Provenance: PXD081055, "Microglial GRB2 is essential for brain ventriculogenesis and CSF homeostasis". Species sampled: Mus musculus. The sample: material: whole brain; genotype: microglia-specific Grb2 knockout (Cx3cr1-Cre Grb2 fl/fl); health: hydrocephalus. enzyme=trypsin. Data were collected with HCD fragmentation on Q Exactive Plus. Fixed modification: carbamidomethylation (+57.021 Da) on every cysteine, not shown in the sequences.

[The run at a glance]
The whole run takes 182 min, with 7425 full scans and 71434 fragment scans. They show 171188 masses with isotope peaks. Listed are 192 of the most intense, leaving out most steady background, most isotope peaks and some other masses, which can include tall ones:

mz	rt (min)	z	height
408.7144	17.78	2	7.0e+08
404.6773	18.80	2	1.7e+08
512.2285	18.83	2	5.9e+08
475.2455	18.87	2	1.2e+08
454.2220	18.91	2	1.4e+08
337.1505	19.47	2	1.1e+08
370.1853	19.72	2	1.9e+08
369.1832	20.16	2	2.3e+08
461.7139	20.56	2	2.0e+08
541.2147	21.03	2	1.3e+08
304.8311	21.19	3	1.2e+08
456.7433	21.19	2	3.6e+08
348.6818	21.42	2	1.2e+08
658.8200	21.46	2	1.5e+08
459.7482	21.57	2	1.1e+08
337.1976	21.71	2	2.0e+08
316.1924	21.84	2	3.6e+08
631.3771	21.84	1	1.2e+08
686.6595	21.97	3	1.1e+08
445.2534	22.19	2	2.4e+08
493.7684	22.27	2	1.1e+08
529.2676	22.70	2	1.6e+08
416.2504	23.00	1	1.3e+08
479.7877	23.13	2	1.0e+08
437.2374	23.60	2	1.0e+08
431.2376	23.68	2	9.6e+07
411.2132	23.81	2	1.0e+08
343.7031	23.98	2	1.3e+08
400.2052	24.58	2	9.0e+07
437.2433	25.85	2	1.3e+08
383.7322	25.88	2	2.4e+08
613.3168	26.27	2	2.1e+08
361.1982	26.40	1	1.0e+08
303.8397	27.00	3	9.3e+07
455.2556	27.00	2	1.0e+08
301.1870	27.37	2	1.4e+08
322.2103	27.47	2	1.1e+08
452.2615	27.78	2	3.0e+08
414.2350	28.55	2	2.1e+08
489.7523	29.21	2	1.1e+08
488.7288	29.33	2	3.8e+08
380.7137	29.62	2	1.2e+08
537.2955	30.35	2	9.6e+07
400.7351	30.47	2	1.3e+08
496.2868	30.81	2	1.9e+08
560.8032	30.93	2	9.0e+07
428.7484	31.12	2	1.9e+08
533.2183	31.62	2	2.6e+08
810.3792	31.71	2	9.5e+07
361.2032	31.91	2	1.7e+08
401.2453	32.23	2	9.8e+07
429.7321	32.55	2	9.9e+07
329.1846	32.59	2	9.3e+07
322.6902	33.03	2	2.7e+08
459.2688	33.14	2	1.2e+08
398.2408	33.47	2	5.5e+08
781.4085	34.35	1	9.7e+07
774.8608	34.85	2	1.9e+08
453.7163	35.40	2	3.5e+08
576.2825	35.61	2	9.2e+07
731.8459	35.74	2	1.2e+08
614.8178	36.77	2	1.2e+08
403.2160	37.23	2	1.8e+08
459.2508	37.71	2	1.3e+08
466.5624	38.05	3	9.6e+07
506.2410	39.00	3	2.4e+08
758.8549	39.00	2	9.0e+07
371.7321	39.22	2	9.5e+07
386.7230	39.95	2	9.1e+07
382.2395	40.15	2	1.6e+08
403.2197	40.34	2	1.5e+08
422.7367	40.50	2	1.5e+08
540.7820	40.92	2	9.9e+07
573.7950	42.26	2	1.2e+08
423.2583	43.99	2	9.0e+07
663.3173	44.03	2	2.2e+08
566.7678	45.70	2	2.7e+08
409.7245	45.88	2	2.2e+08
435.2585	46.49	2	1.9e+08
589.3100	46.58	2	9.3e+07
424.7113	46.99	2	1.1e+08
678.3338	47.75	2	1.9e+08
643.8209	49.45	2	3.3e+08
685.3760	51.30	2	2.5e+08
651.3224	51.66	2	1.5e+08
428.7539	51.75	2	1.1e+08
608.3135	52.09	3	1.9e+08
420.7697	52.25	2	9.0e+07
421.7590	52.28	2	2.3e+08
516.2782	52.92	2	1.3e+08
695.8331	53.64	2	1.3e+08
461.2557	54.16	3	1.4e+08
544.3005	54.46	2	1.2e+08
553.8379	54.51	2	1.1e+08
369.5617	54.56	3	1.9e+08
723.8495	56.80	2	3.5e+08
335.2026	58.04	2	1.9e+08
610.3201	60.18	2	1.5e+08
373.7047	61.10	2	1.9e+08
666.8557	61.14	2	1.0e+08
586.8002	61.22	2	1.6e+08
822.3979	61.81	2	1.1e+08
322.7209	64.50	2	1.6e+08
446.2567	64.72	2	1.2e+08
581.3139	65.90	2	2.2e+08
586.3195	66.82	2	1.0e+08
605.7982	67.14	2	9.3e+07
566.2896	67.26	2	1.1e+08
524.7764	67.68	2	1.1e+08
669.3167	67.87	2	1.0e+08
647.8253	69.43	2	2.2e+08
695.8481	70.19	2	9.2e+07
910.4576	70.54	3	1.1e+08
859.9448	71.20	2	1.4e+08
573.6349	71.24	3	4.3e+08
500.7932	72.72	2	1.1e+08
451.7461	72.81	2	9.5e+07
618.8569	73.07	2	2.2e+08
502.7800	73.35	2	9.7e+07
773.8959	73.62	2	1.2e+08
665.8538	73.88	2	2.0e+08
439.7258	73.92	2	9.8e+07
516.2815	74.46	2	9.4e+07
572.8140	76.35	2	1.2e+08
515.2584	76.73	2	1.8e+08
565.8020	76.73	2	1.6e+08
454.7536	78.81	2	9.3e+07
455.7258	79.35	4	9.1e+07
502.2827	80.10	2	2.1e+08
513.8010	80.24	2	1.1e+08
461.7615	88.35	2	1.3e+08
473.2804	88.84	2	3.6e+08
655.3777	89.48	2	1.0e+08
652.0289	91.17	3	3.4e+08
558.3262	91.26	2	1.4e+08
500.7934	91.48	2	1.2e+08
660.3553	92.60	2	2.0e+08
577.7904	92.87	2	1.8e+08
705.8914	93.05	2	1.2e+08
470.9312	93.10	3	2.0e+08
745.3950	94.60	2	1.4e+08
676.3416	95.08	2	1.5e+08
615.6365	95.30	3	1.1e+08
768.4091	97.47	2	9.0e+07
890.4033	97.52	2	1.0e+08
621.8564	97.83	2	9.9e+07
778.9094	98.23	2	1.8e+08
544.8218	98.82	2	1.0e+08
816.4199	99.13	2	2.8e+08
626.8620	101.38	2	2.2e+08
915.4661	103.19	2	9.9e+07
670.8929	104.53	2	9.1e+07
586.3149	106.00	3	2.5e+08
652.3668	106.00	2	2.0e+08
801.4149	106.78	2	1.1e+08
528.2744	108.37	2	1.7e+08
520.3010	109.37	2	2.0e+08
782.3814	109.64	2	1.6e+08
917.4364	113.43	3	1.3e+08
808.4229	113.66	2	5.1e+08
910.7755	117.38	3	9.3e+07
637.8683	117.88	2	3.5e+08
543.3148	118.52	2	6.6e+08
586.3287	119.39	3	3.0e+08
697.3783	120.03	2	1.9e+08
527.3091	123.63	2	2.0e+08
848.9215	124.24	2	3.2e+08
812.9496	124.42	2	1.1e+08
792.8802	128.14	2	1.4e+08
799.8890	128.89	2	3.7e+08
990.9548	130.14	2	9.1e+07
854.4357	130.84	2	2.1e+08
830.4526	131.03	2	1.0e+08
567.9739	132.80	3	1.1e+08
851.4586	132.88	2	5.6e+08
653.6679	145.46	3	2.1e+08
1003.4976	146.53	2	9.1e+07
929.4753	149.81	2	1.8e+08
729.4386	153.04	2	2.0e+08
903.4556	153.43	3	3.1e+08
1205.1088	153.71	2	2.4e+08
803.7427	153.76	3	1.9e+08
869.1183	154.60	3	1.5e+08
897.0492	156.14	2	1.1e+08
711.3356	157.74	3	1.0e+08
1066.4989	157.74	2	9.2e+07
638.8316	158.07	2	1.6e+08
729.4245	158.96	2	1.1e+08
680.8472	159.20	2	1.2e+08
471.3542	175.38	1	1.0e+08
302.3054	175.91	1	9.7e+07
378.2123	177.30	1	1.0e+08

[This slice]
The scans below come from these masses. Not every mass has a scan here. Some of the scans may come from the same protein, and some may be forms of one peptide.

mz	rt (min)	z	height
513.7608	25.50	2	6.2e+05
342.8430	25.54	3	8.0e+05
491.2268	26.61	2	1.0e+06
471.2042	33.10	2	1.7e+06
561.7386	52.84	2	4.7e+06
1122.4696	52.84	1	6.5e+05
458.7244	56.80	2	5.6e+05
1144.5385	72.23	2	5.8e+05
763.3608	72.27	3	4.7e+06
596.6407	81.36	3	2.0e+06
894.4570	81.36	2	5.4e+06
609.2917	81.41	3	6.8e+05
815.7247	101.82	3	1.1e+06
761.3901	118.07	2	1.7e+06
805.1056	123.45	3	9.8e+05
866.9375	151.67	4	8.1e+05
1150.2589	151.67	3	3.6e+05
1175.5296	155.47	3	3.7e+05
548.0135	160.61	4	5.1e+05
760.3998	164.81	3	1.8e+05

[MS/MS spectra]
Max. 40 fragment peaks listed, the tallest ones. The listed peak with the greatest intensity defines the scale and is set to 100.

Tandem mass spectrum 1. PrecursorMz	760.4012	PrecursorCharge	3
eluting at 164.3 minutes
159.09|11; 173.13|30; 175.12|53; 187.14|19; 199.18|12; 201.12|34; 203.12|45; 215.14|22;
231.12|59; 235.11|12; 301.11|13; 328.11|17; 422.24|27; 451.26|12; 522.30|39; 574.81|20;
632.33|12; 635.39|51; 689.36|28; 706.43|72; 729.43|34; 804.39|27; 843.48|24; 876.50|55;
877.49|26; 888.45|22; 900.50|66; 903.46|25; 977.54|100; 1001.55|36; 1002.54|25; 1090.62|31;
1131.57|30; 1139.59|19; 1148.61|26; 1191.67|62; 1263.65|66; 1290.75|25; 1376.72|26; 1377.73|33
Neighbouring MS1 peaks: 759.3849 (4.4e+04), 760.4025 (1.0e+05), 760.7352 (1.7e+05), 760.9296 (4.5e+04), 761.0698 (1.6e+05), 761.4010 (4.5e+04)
Possible identities:
#1 KFDLGQDVIDFTGHALALYR | confident
Protein: Rab GDP dissociation inhibitor alpha (Gdi1, P50396)
Peak identities: 175.12 (y1) | 451.26 (y3) | 522.30 (y4) | 635.39 (y5) | 706.43 (y6) | 843.48 (y7) | 422.24 (y7^2+) | 900.50 (y8) | 1001.55 (y9) | 1148.61 (y10) | 574.81 (y10^2+) | 1263.65 (y11) | 632.33 (y11^2+) | 1376.72 (y12) | 888.45 (y16^2+) | 689.36 (b6) | 804.39 (b7) | 903.46 (b8) | 1131.57 (b10) | 301.11 (internal GQD) | 1377.73 (y12 iso1)

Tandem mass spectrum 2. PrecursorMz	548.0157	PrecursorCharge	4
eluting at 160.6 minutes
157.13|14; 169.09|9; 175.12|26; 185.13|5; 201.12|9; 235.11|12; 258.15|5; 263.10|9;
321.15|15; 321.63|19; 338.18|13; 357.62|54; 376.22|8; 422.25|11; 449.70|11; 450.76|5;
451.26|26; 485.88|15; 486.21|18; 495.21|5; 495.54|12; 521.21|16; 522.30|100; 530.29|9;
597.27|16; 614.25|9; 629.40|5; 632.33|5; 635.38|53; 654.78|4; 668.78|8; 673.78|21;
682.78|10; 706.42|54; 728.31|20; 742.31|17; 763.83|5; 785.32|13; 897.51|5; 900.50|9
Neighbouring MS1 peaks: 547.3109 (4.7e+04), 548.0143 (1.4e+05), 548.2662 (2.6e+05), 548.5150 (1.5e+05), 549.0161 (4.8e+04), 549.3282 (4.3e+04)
Against scan 1, this peptide measures about 90.15 Da lighter. Shared peaks include that scan's y1, y3, y4, y5, y6, y7^2+, y8 and y11^2+.
Possible identities:
#1 FDLGQDVIDFTGHALALYR, carrying a potassium ion in place of a proton (+37.956 Da) at an undetermined site | probable
Protein: Rab GDP dissociation inhibitor alpha (Gdi1, P50396)
Peak identities: 175.12 (y1) | 338.18 (y2) | 451.26 (y3) | 522.30 (y4) | 635.38 (y5) | 706.42 (y6) | 422.25 (y7^2+) | 900.50 (y8) | 450.76 (y8^2+) | 632.33 (y11^2+) | 263.10 (b2) | 742.31 (b13^2+) | 321.15 (y2-NH3) | 235.11 (a2) | 157.13 (internal AL-CO) | 185.13 (internal AL)

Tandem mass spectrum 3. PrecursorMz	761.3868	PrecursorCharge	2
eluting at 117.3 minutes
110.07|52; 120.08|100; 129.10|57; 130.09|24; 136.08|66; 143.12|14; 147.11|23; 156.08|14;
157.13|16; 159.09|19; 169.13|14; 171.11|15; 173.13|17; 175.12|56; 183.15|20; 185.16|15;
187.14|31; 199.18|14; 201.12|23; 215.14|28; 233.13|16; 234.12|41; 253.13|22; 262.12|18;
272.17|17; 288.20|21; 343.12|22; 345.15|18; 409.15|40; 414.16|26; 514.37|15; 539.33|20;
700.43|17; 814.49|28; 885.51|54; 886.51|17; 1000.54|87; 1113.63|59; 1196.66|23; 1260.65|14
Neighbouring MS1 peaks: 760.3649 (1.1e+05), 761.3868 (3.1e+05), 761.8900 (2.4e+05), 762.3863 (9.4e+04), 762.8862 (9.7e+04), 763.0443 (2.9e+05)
Possible identities:
#1 NFM(ox)LDANGELLIR | confident
Protein: Contactin-1 (Cntn1, P12960)
Peak identities: 175.12 (y1) | 288.20 (y2) | 514.37 (y4) | 700.43 (y6) | 814.49 (y7) | 885.51 (y8) | 1000.54 (y9) | 1113.63 (y10) | 1260.65 (y11) | 262.12 (b2) | 409.15 (b3) | 1196.66 (y11-CH4SO) | 345.15 (b3-CH4SO) | 234.12 (a2) | 120.08 (Imm-F)

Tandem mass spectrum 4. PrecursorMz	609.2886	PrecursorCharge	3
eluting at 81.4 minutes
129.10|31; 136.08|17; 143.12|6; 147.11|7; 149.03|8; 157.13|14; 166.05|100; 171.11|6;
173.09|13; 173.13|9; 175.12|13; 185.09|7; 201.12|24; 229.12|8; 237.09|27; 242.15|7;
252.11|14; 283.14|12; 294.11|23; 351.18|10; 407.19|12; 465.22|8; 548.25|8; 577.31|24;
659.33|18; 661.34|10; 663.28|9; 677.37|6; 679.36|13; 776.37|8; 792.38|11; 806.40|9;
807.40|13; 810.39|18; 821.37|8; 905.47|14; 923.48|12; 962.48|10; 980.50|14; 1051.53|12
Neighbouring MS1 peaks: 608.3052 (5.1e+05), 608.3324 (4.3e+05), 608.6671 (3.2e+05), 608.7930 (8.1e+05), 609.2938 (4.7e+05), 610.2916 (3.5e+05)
Possible identities:
#1 AIGVLTSGGDAQGMNAAVR, carrying a calcium ion in place of two protons (+37.947 Da) at an undetermined site | possible
Protein: ATP-dependent 6-phosphofructokinase, platelet type (Pfkp, Q9WUA3) (or a close relative), if the peptide is right
Peak identities: 175.12 (y1) | 661.34 (y6) | 821.37 (y17^2+) | 242.15 (b3) | 351.18 (y7-NH3^2+) | 157.13 (a2)

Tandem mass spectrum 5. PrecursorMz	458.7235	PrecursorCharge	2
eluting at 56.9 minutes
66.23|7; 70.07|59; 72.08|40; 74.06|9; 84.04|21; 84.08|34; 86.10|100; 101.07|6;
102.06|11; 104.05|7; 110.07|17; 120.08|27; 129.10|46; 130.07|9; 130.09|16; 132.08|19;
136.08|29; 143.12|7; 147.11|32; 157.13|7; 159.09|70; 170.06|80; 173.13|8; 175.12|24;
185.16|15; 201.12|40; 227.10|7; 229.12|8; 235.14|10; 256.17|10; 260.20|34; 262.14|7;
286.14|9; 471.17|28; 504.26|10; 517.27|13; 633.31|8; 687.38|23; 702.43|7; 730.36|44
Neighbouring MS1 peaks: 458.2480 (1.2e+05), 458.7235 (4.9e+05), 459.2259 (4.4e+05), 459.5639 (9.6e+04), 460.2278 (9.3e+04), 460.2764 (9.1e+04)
Possible identities:
#1 WPEEDLK | confident
Protein: Mevalonate kinase (Mvk, Q9R008)
Peak identities: 147.11 (y1) | 260.20 (y2) | 504.26 (y4) | 633.31 (y5) | 730.36 (y6) | 129.10 (y1-H2O) | 130.09 (y1-NH3) | 471.17 (internal PEED) | 70.07 (Imm-P) | 84.04 (Imm-E-H2O) | 84.08 (Imm-K-NH3) | 86.10 (Imm-L/I) | 102.06 (Imm-E) | 159.09 (Imm-W)

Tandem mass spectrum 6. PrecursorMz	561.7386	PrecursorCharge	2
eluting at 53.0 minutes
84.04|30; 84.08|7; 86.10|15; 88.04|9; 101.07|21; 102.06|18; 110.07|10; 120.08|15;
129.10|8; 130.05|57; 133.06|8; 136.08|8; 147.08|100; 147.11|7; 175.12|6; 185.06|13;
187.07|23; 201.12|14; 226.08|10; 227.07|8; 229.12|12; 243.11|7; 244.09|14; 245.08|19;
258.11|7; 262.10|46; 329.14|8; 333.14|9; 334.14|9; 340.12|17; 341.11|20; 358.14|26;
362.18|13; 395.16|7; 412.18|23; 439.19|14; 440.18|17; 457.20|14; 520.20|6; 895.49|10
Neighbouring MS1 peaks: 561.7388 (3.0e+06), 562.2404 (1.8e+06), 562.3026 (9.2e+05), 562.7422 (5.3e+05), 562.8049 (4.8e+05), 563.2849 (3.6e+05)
Possible identities:
#1 QNDVFGEADQ | confident
Protein: Rab GDP dissociation inhibitor alpha (Gdi1, P50396)
Peak identities: 147.08 (y1) | 262.10 (y2) | 333.14 (y3) | 243.11 (b2) | 358.14 (b3) | 457.20 (b4) | 130.05 (y1-NH3) | 244.09 (y2-H2O) | 245.08 (y2-NH3) | 226.08 (b2-NH3) | 340.12 (b3-H2O) | 341.11 (b3-NH3) | 439.19 (b4-H2O) | 440.18 (b4-NH3) | 101.07 (a1) | 187.07 (internal GE) | 258.11 (internal GEA) | 329.14 (internal NDV) | 334.14 (internal FGE) | 84.04 (Imm-E-H2O) | 88.04 (Imm-D) | 102.06 (Imm-E) | 120.08 (Imm-F)

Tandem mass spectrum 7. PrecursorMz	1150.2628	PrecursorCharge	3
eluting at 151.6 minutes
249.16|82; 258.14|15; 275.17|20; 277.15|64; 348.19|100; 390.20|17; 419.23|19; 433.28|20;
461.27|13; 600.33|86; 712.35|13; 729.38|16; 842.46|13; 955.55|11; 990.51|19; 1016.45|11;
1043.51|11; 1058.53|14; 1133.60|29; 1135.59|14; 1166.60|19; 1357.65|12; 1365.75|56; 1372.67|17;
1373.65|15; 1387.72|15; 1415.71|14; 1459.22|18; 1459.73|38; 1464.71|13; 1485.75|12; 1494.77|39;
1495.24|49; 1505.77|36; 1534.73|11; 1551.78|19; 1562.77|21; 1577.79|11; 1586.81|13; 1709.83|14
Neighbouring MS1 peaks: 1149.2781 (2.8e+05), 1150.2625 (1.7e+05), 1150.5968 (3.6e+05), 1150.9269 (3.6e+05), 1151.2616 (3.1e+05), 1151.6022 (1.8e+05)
Possible identities:
#1 YIAIASTTVETAEPEKEVEPALELLEPIDQK, carrying a sodium ion in place of a proton (+21.982 Da) at an undetermined site | possible
Protein: Rab GDP dissociation inhibitor alpha (Gdi1, P50396), if the peptide is right
Peak identities: 275.17 (y2) | 390.20 (y3) | 600.33 (y5) | 729.38 (y6) | 842.46 (y7) | 955.55 (y8) | 1365.75 (y12) | 990.51 (y17^2+) | 1415.71 (y25^2+) | 1459.22 (y26^2+) | 1494.77 (y27^2+) | 1586.81 (y29^2+) | 277.15 (b2) | 348.19 (b3) | 461.27 (b4) | 1372.67 (b13) | 258.14 (y2-NH3) | 712.35 (y6-NH3) | 1485.75 (y27-H2O^2+) | 1577.79 (y29-H2O^2+) | 1709.83 (b16-NH3) | 1464.71 (b27-H2O^2+) | 249.16 (a2) | 433.28 (a4) | 1459.73 (y26^2+ iso1)

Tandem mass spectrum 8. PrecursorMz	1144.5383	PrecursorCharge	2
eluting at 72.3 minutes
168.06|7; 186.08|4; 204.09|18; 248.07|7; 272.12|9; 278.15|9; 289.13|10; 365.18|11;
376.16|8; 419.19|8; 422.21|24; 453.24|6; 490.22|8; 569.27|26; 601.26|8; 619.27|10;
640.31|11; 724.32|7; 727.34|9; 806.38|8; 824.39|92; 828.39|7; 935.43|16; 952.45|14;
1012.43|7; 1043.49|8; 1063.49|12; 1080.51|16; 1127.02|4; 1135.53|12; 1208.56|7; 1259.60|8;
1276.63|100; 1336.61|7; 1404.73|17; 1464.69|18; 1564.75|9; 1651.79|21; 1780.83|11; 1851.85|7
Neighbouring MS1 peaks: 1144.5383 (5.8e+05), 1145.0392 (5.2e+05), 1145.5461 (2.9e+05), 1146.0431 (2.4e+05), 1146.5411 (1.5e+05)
Possible identities:
#1 TTSFAESCKPVQQPSAFGSMK | confident
Protein: Glycogen synthase kinase-3 beta (Gsk3b, Q9WV60)
Peak identities: 278.15 (y2) | 365.18 (y3) | 422.21 (y4) | 569.27 (y5) | 640.31 (y6) | 727.34 (y7) | 824.39 (y8) | 952.45 (y9) | 1080.51 (y10) | 1276.63 (y12) | 1404.73 (y13) | 1564.75 (y14) | 1651.79 (y15) | 1780.83 (y16) | 1851.85 (y17) | 1043.49 (y19^2+) | 724.32 (b7) | 1012.43 (b9) | 1208.56 (b11) | 1336.61 (b12) | 1464.69 (b13) | 806.38 (y8-H2O) | 935.43 (y9-NH3) | 1063.49 (y10-NH3) | 1259.60 (y12-NH3) | 272.12 (b3-H2O) | 419.19 (b4-H2O) | 490.22 (b5-H2O) | 619.27 (b6-H2O) | 1135.53 (p-H2O^2+) | 248.07 (internal SC) | 289.13 (internal CK) | 376.16 (internal SCK) | 453.24 (internal PVQQ)

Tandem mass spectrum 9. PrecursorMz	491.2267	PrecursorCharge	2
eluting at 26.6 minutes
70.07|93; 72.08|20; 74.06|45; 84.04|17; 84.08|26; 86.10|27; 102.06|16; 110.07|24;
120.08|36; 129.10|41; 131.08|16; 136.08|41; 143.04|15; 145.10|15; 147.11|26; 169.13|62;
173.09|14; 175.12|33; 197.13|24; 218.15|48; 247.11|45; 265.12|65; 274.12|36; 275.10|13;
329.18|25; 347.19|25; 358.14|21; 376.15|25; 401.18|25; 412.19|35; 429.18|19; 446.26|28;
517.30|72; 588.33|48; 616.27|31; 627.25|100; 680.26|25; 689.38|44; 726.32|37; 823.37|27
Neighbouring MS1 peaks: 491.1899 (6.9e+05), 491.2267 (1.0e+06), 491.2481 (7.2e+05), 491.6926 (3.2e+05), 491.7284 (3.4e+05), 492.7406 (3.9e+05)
Possible identities:
#1 GTPVYCER | confident
Protein: Jouberin (Ahi1, Q8K3E5)
Peak identities: 175.12 (y1) | 627.25 (y4) | 726.32 (y5) | 823.37 (y6) | 412.19 (y6^2+) | 131.08 (a2) | 70.07 (Imm-P) | 72.08 (Imm-V) | 74.06 (Imm-T) | 84.04 (Imm-E-H2O) | 102.06 (Imm-E) | 136.08 (Imm-Y)
Likely interfering peptide: EYTAAVEAK, 2+, precursor 491.25. Ions: 147.11 (y1) | 218.15 (y2) | 347.19 (y3) | 446.26 (y4) | 517.30 (y5) | 588.33 (y6) | 689.38 (y7)

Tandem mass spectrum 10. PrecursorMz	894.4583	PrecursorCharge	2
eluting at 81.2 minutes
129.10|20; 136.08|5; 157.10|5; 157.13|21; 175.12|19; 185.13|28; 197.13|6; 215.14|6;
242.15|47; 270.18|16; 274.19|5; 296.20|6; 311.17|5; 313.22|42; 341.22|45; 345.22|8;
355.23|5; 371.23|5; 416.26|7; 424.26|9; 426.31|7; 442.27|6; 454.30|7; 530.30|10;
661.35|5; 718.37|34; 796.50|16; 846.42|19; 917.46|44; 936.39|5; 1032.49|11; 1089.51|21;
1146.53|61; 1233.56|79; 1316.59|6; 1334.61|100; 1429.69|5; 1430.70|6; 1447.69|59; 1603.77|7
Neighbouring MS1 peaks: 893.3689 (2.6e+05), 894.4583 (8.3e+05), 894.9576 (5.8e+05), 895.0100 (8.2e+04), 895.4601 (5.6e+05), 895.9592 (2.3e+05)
Possible identities:
#1 AIGVLTSGGDAQGMNAAVR | confident
Protein: ATP-dependent 6-phosphofructokinase, platelet type (Pfkp, Q9WUA3) (or a close relative)
Peak identities: 175.12 (y1) | 274.19 (y2) | 345.22 (y3) | 416.26 (y4) | 530.30 (y5) | 661.35 (y6) | 718.37 (y7) | 846.42 (y8) | 917.46 (y9) | 1032.49 (y10) | 1089.51 (y11) | 1146.53 (y12) | 1233.56 (y13) | 1334.61 (y14) | 1447.69 (y15) | 1603.77 (y17) | 185.13 (b2) | 242.15 (b3) | 341.22 (b4) | 454.30 (b5) | 1316.59 (y14-H2O) | 1429.69 (y15-H2O) | 157.13 (a2) | 313.22 (a4) | 426.31 (a5) | 129.10 (internal GV-CO) | 157.10 (internal GV) | 197.13 (internal LT-H2O) | 215.14 (internal LT) | 270.18 (internal IGV) | 371.23 (internal GVLT) | 1430.70 (y15-H2O iso1)

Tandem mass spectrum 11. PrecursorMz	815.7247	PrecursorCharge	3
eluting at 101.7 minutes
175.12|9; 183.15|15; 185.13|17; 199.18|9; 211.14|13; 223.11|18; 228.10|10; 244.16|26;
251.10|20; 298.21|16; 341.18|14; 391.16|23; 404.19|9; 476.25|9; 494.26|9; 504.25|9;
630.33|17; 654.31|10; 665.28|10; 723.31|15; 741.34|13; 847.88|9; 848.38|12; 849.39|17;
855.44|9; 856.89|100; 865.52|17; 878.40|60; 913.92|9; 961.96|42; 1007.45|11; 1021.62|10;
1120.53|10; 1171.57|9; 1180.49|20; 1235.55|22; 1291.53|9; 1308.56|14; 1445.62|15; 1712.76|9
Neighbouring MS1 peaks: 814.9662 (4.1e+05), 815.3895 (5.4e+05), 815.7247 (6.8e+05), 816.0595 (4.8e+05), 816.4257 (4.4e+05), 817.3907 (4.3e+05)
Possible identities:
#1 YSGTLPLPGIHQSEDALCTCPK isolated at M+1 | probable
Protein: Jouberin (Ahi1, Q8K3E5)
Peak identities: 244.16 (y2) | 404.19 (y3) | 665.28 (y5) | 849.39 (y7) | 1180.49 (y10) | 1308.56 (y11) | 1445.62 (y12) | 723.31 (y12^2+) | 1712.76 (y15) | 856.89 (y15^2+) | 961.96 (y17^2+) | 251.10 (b2) | 1291.53 (y11-NH3) | 847.88 (y15-H2O^2+) | 848.38 (y15-NH3^2+) | 391.16 (b4-H2O) | 504.25 (b5-H2O) | 223.11 (a2) | 183.15 (internal LP-CO) | 185.13 (internal AL) | 211.14 (internal LP)

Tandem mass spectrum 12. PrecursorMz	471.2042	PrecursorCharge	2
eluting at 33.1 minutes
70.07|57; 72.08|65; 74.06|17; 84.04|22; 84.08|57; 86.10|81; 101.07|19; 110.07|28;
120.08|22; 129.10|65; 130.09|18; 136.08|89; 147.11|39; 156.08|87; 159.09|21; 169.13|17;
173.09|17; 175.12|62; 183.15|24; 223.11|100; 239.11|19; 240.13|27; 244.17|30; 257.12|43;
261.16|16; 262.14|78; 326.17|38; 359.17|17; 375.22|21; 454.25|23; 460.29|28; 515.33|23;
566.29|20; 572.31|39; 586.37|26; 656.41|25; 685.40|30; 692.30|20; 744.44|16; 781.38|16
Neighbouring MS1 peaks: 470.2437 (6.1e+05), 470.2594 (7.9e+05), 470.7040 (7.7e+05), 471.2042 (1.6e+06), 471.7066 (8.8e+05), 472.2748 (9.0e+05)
Possible identities:
#1 SYWEDNK | probable
Protein: Carboxypeptidase E (Cpe, Q00493)
Peak identities: 147.11 (y1) | 261.16 (y2) | 129.10 (y1-H2O) | 130.09 (y1-NH3) | 223.11 (a2) | 84.04 (Imm-E-H2O) | 84.08 (Imm-K-NH3) | 136.08 (Imm-Y) | 159.09 (Imm-W)

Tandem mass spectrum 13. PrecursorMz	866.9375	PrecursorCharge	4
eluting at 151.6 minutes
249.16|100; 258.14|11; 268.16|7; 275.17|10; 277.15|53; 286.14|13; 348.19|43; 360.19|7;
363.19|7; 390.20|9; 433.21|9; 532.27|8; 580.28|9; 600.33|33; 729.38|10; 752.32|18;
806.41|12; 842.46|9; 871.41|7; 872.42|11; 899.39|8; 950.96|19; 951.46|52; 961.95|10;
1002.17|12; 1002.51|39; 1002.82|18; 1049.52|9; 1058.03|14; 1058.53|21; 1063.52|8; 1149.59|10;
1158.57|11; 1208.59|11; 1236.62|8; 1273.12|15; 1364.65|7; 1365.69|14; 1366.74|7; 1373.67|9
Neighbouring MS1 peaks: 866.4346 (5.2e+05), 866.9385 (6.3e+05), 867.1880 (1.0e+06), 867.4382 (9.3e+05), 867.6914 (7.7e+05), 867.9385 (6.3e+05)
Possible identities:
#1 YIAIASTTVETAEPEKEVEPALELLEPIDQK with a calcium ion in place of two protons (+37.947 Da); the site is not settled | possible
Protein: Rab GDP dissociation inhibitor alpha (Gdi1, P50396), if the peptide is right
Peak identities: 275.17 (y2) | 390.20 (y3) | 600.33 (y5) | 729.38 (y6) | 842.46 (y7) | 1058.03 (y18^2+) | 1208.59 (y21^2+) | 1273.12 (y22^2+) | 1063.52 (y29^3+) | 277.15 (b2) | 348.19 (b3) | 258.14 (y2-NH3) | 872.42 (y15-NH3^2+) | 1049.52 (y18-NH3^2+) | 1364.65 (y24-NH3^2+) | 249.16 (a2) | 1058.53 (y18^2+ iso1)

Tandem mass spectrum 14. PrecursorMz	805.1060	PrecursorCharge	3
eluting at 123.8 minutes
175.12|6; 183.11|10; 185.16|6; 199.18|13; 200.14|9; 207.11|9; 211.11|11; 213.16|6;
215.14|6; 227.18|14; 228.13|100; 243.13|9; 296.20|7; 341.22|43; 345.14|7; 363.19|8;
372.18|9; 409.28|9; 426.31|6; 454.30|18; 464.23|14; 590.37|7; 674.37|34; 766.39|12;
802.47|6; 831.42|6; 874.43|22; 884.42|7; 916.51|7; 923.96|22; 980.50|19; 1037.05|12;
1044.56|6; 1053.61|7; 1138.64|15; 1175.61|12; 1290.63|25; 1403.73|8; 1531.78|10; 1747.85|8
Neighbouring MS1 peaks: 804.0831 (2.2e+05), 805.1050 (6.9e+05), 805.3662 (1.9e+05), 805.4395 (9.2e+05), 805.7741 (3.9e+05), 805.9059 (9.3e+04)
Possible identities:
#1 LNIIIVSEGAIDMQNKPITSEK | confident
Protein: ATP-dependent 6-phosphofructokinase, platelet type (Pfkp, Q9WUA3)
Peak identities: 363.19 (y3) | 464.23 (y4) | 674.37 (y6) | 802.47 (y7) | 916.51 (y8) | 1044.56 (y9) | 1175.61 (y10) | 1290.63 (y11) | 1403.73 (y12) | 1531.78 (y14) | 766.39 (y14^2+) | 1747.85 (y16) | 874.43 (y16^2+) | 923.96 (y17^2+) | 980.50 (y18^2+) | 1037.05 (y19^2+) | 228.13 (b2) | 341.22 (b3) | 454.30 (b4) | 211.11 (b2-NH3) | 200.14 (a2) | 426.31 (a4) | 185.16 (internal IV-CO) | 199.18 (internal II-CO) | 213.16 (internal IV) | 215.14 (internal IT) | 227.18 (internal II) | 345.14 (internal SEGA)

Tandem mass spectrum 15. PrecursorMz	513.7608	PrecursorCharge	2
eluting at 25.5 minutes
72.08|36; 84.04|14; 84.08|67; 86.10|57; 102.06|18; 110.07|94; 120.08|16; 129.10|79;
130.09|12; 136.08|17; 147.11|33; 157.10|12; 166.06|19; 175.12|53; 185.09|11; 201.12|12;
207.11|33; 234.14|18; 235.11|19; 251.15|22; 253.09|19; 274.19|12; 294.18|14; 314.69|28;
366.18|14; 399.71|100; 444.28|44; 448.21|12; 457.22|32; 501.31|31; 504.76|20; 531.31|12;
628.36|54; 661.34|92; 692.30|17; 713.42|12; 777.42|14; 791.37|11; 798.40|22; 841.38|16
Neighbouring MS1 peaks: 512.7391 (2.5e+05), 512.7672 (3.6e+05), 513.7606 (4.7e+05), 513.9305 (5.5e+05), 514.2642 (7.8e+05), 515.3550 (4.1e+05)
Possible identities:
#1 LDHCNIVR | confident
Protein: Glycogen synthase kinase-3 beta (Gsk3b, Q9WV60) (or a close relative)
Peak identities: 175.12 (y1) | 274.19 (y2) | 501.31 (y4) | 661.34 (y5) | 798.40 (y6) | 399.71 (y6^2+) | 457.22 (y7^2+) | 366.18 (b3) | 448.21 (y7-H2O^2+) | 201.12 (a2) | 504.76 (p-H2O^2+) | 253.09 (internal DH) | 72.08 (Imm-V) | 86.10 (Imm-L/I) | 110.07 (Imm-H)
Likely interfering peptide: KPGNNEGSGAPSPLSK, 3+, precursor 513.93. Ions: 147.11 (y1) | 234.14 (y2) | 444.28 (y4) | 531.31 (y5) | 628.36 (y6) | 841.38 (b9)

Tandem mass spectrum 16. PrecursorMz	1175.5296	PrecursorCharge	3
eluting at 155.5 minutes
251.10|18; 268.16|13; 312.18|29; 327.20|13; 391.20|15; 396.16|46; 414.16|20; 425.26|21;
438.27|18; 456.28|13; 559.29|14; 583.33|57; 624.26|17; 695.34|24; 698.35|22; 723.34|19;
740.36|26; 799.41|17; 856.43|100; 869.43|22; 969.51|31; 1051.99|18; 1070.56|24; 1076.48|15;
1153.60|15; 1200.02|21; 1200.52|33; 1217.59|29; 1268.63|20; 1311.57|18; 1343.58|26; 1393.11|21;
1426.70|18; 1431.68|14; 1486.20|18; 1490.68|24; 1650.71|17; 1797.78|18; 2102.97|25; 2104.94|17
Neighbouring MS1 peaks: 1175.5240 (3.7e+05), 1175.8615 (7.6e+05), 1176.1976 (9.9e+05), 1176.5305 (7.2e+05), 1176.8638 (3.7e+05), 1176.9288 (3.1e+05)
Possible identities:
#1 YSYLNVVGMVGSIDNDFCGTDM(ox)TIGTDSALHR | confident
Protein: ATP-dependent 6-phosphofructokinase, platelet type (Pfkp, Q9WUA3)
Peak identities: 312.18 (y2) | 425.26 (y3) | 583.33 (y5) | 698.35 (y6) | 799.41 (y7) | 856.43 (y8) | 969.51 (y9) | 1070.56 (y10) | 1217.59 (y11) | 1490.68 (y14) | 1650.71 (y15) | 1797.78 (y16) | 1200.02 (y22^2+) | 1343.58 (y25^2+) | 1393.11 (y26^2+) | 251.10 (b2) | 414.16 (b3) | 740.36 (b6) | 391.20 (y7-H2O^2+) | 1153.60 (y11-CH4SO) | 1268.63 (y12-CH4SO) | 1311.57 (y25-CH4SO^2+) | 396.16 (b3-H2O) | 624.26 (b5-NH3) | 723.34 (b6-NH3) | 327.20 (internal LNV) | 1200.52 (y22^2+ iso1)

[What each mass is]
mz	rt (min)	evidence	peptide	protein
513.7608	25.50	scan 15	LDHCNIVR	Gsk3b (or a close relative)
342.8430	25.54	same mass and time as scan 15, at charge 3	LDHCNIVR	Gsk3b (or a close relative)
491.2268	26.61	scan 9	GTPVYCER	Ahi1
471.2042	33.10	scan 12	SYWEDNK	Cpe
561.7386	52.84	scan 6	QNDVFGEADQ	Gdi1
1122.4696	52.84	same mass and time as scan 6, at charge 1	QNDVFGEADQ	Gdi1
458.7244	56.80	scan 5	WPEEDLK	Mvk
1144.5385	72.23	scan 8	TTSFAESCKPVQQPSAFGSMK	Gsk3b
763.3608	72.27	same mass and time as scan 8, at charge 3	TTSFAESCKPVQQPSAFGSMK	Gsk3b
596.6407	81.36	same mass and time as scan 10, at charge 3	AIGVLTSGGDAQGMNAAVR	Pfkp (or a close relative)
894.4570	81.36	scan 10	AIGVLTSGGDAQGMNAAVR	Pfkp (or a close relative)
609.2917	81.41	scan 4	AIGVLTSGGDAQGMNAAVR + a calcium ion in place of two protons (+37.947 Da) (site open) (only a guess)	Pfkp (or a close relative), if the peptide is right
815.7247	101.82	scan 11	YSGTLPLPGIHQSEDALCTCPK isolated at M+1	Ahi1
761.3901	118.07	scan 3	NFM(ox)LDANGELLIR	Cntn1
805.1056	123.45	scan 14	LNIIIVSEGAIDMQNKPITSEK	Pfkp
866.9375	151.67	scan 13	YIAIASTTVETAEPEKEVEPALELLEPIDQK with a calcium ion in place of two protons (+37.947 Da); the site is not settled (only a guess)	Gdi1, if the peptide is right
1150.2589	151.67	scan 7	YIAIASTTVETAEPEKEVEPALELLEPIDQK with a sodium ion in place of a proton (+21.982 Da) (unlocalised) (only a guess)	Gdi1, if the peptide is right
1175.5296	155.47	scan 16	YSYLNVVGMVGSIDNDFCGTDM(ox)TIGTDSALHR	Pfkp
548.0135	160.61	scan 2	FDLGQDVIDFTGHALALYR plus a potassium ion in place of a proton (+37.956 Da), site not determined	Gdi1
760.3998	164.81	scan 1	KFDLGQDVIDFTGHALALYR	Gdi1

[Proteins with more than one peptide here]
- Scans 1, 2 and 6: 3 peptides of Rab GDP dissociation inhibitor alpha (Gdi1, P50396). These scans cover residues 174-193 and 438-447 of its 447 residues. Scans 7 and 13 may belong here too.
- Scans 8 and 15: 2 peptides of Glycogen synthase kinase-3 beta (Gsk3b, Q9WV60). These scans cover residues 7-27 and 104-111 of its 420 residues. 1 of the peptides could also come from a close relative.
- Scans 9 and 11: 2 peptides of Jouberin (Ahi1, Q8K3E5). These scans cover residues 408-415 and 783-804 of its 1047 residues.
- Scans 10, 14 and 16: 3 peptides of ATP-dependent 6-phosphofructokinase, platelet type (Pfkp, Q9WUA3). These scans cover residues 25-43, 161-192 and 265-286 of its 784 residues. 1 of the peptides could also come from a close relative. Scan 4 may belong here too.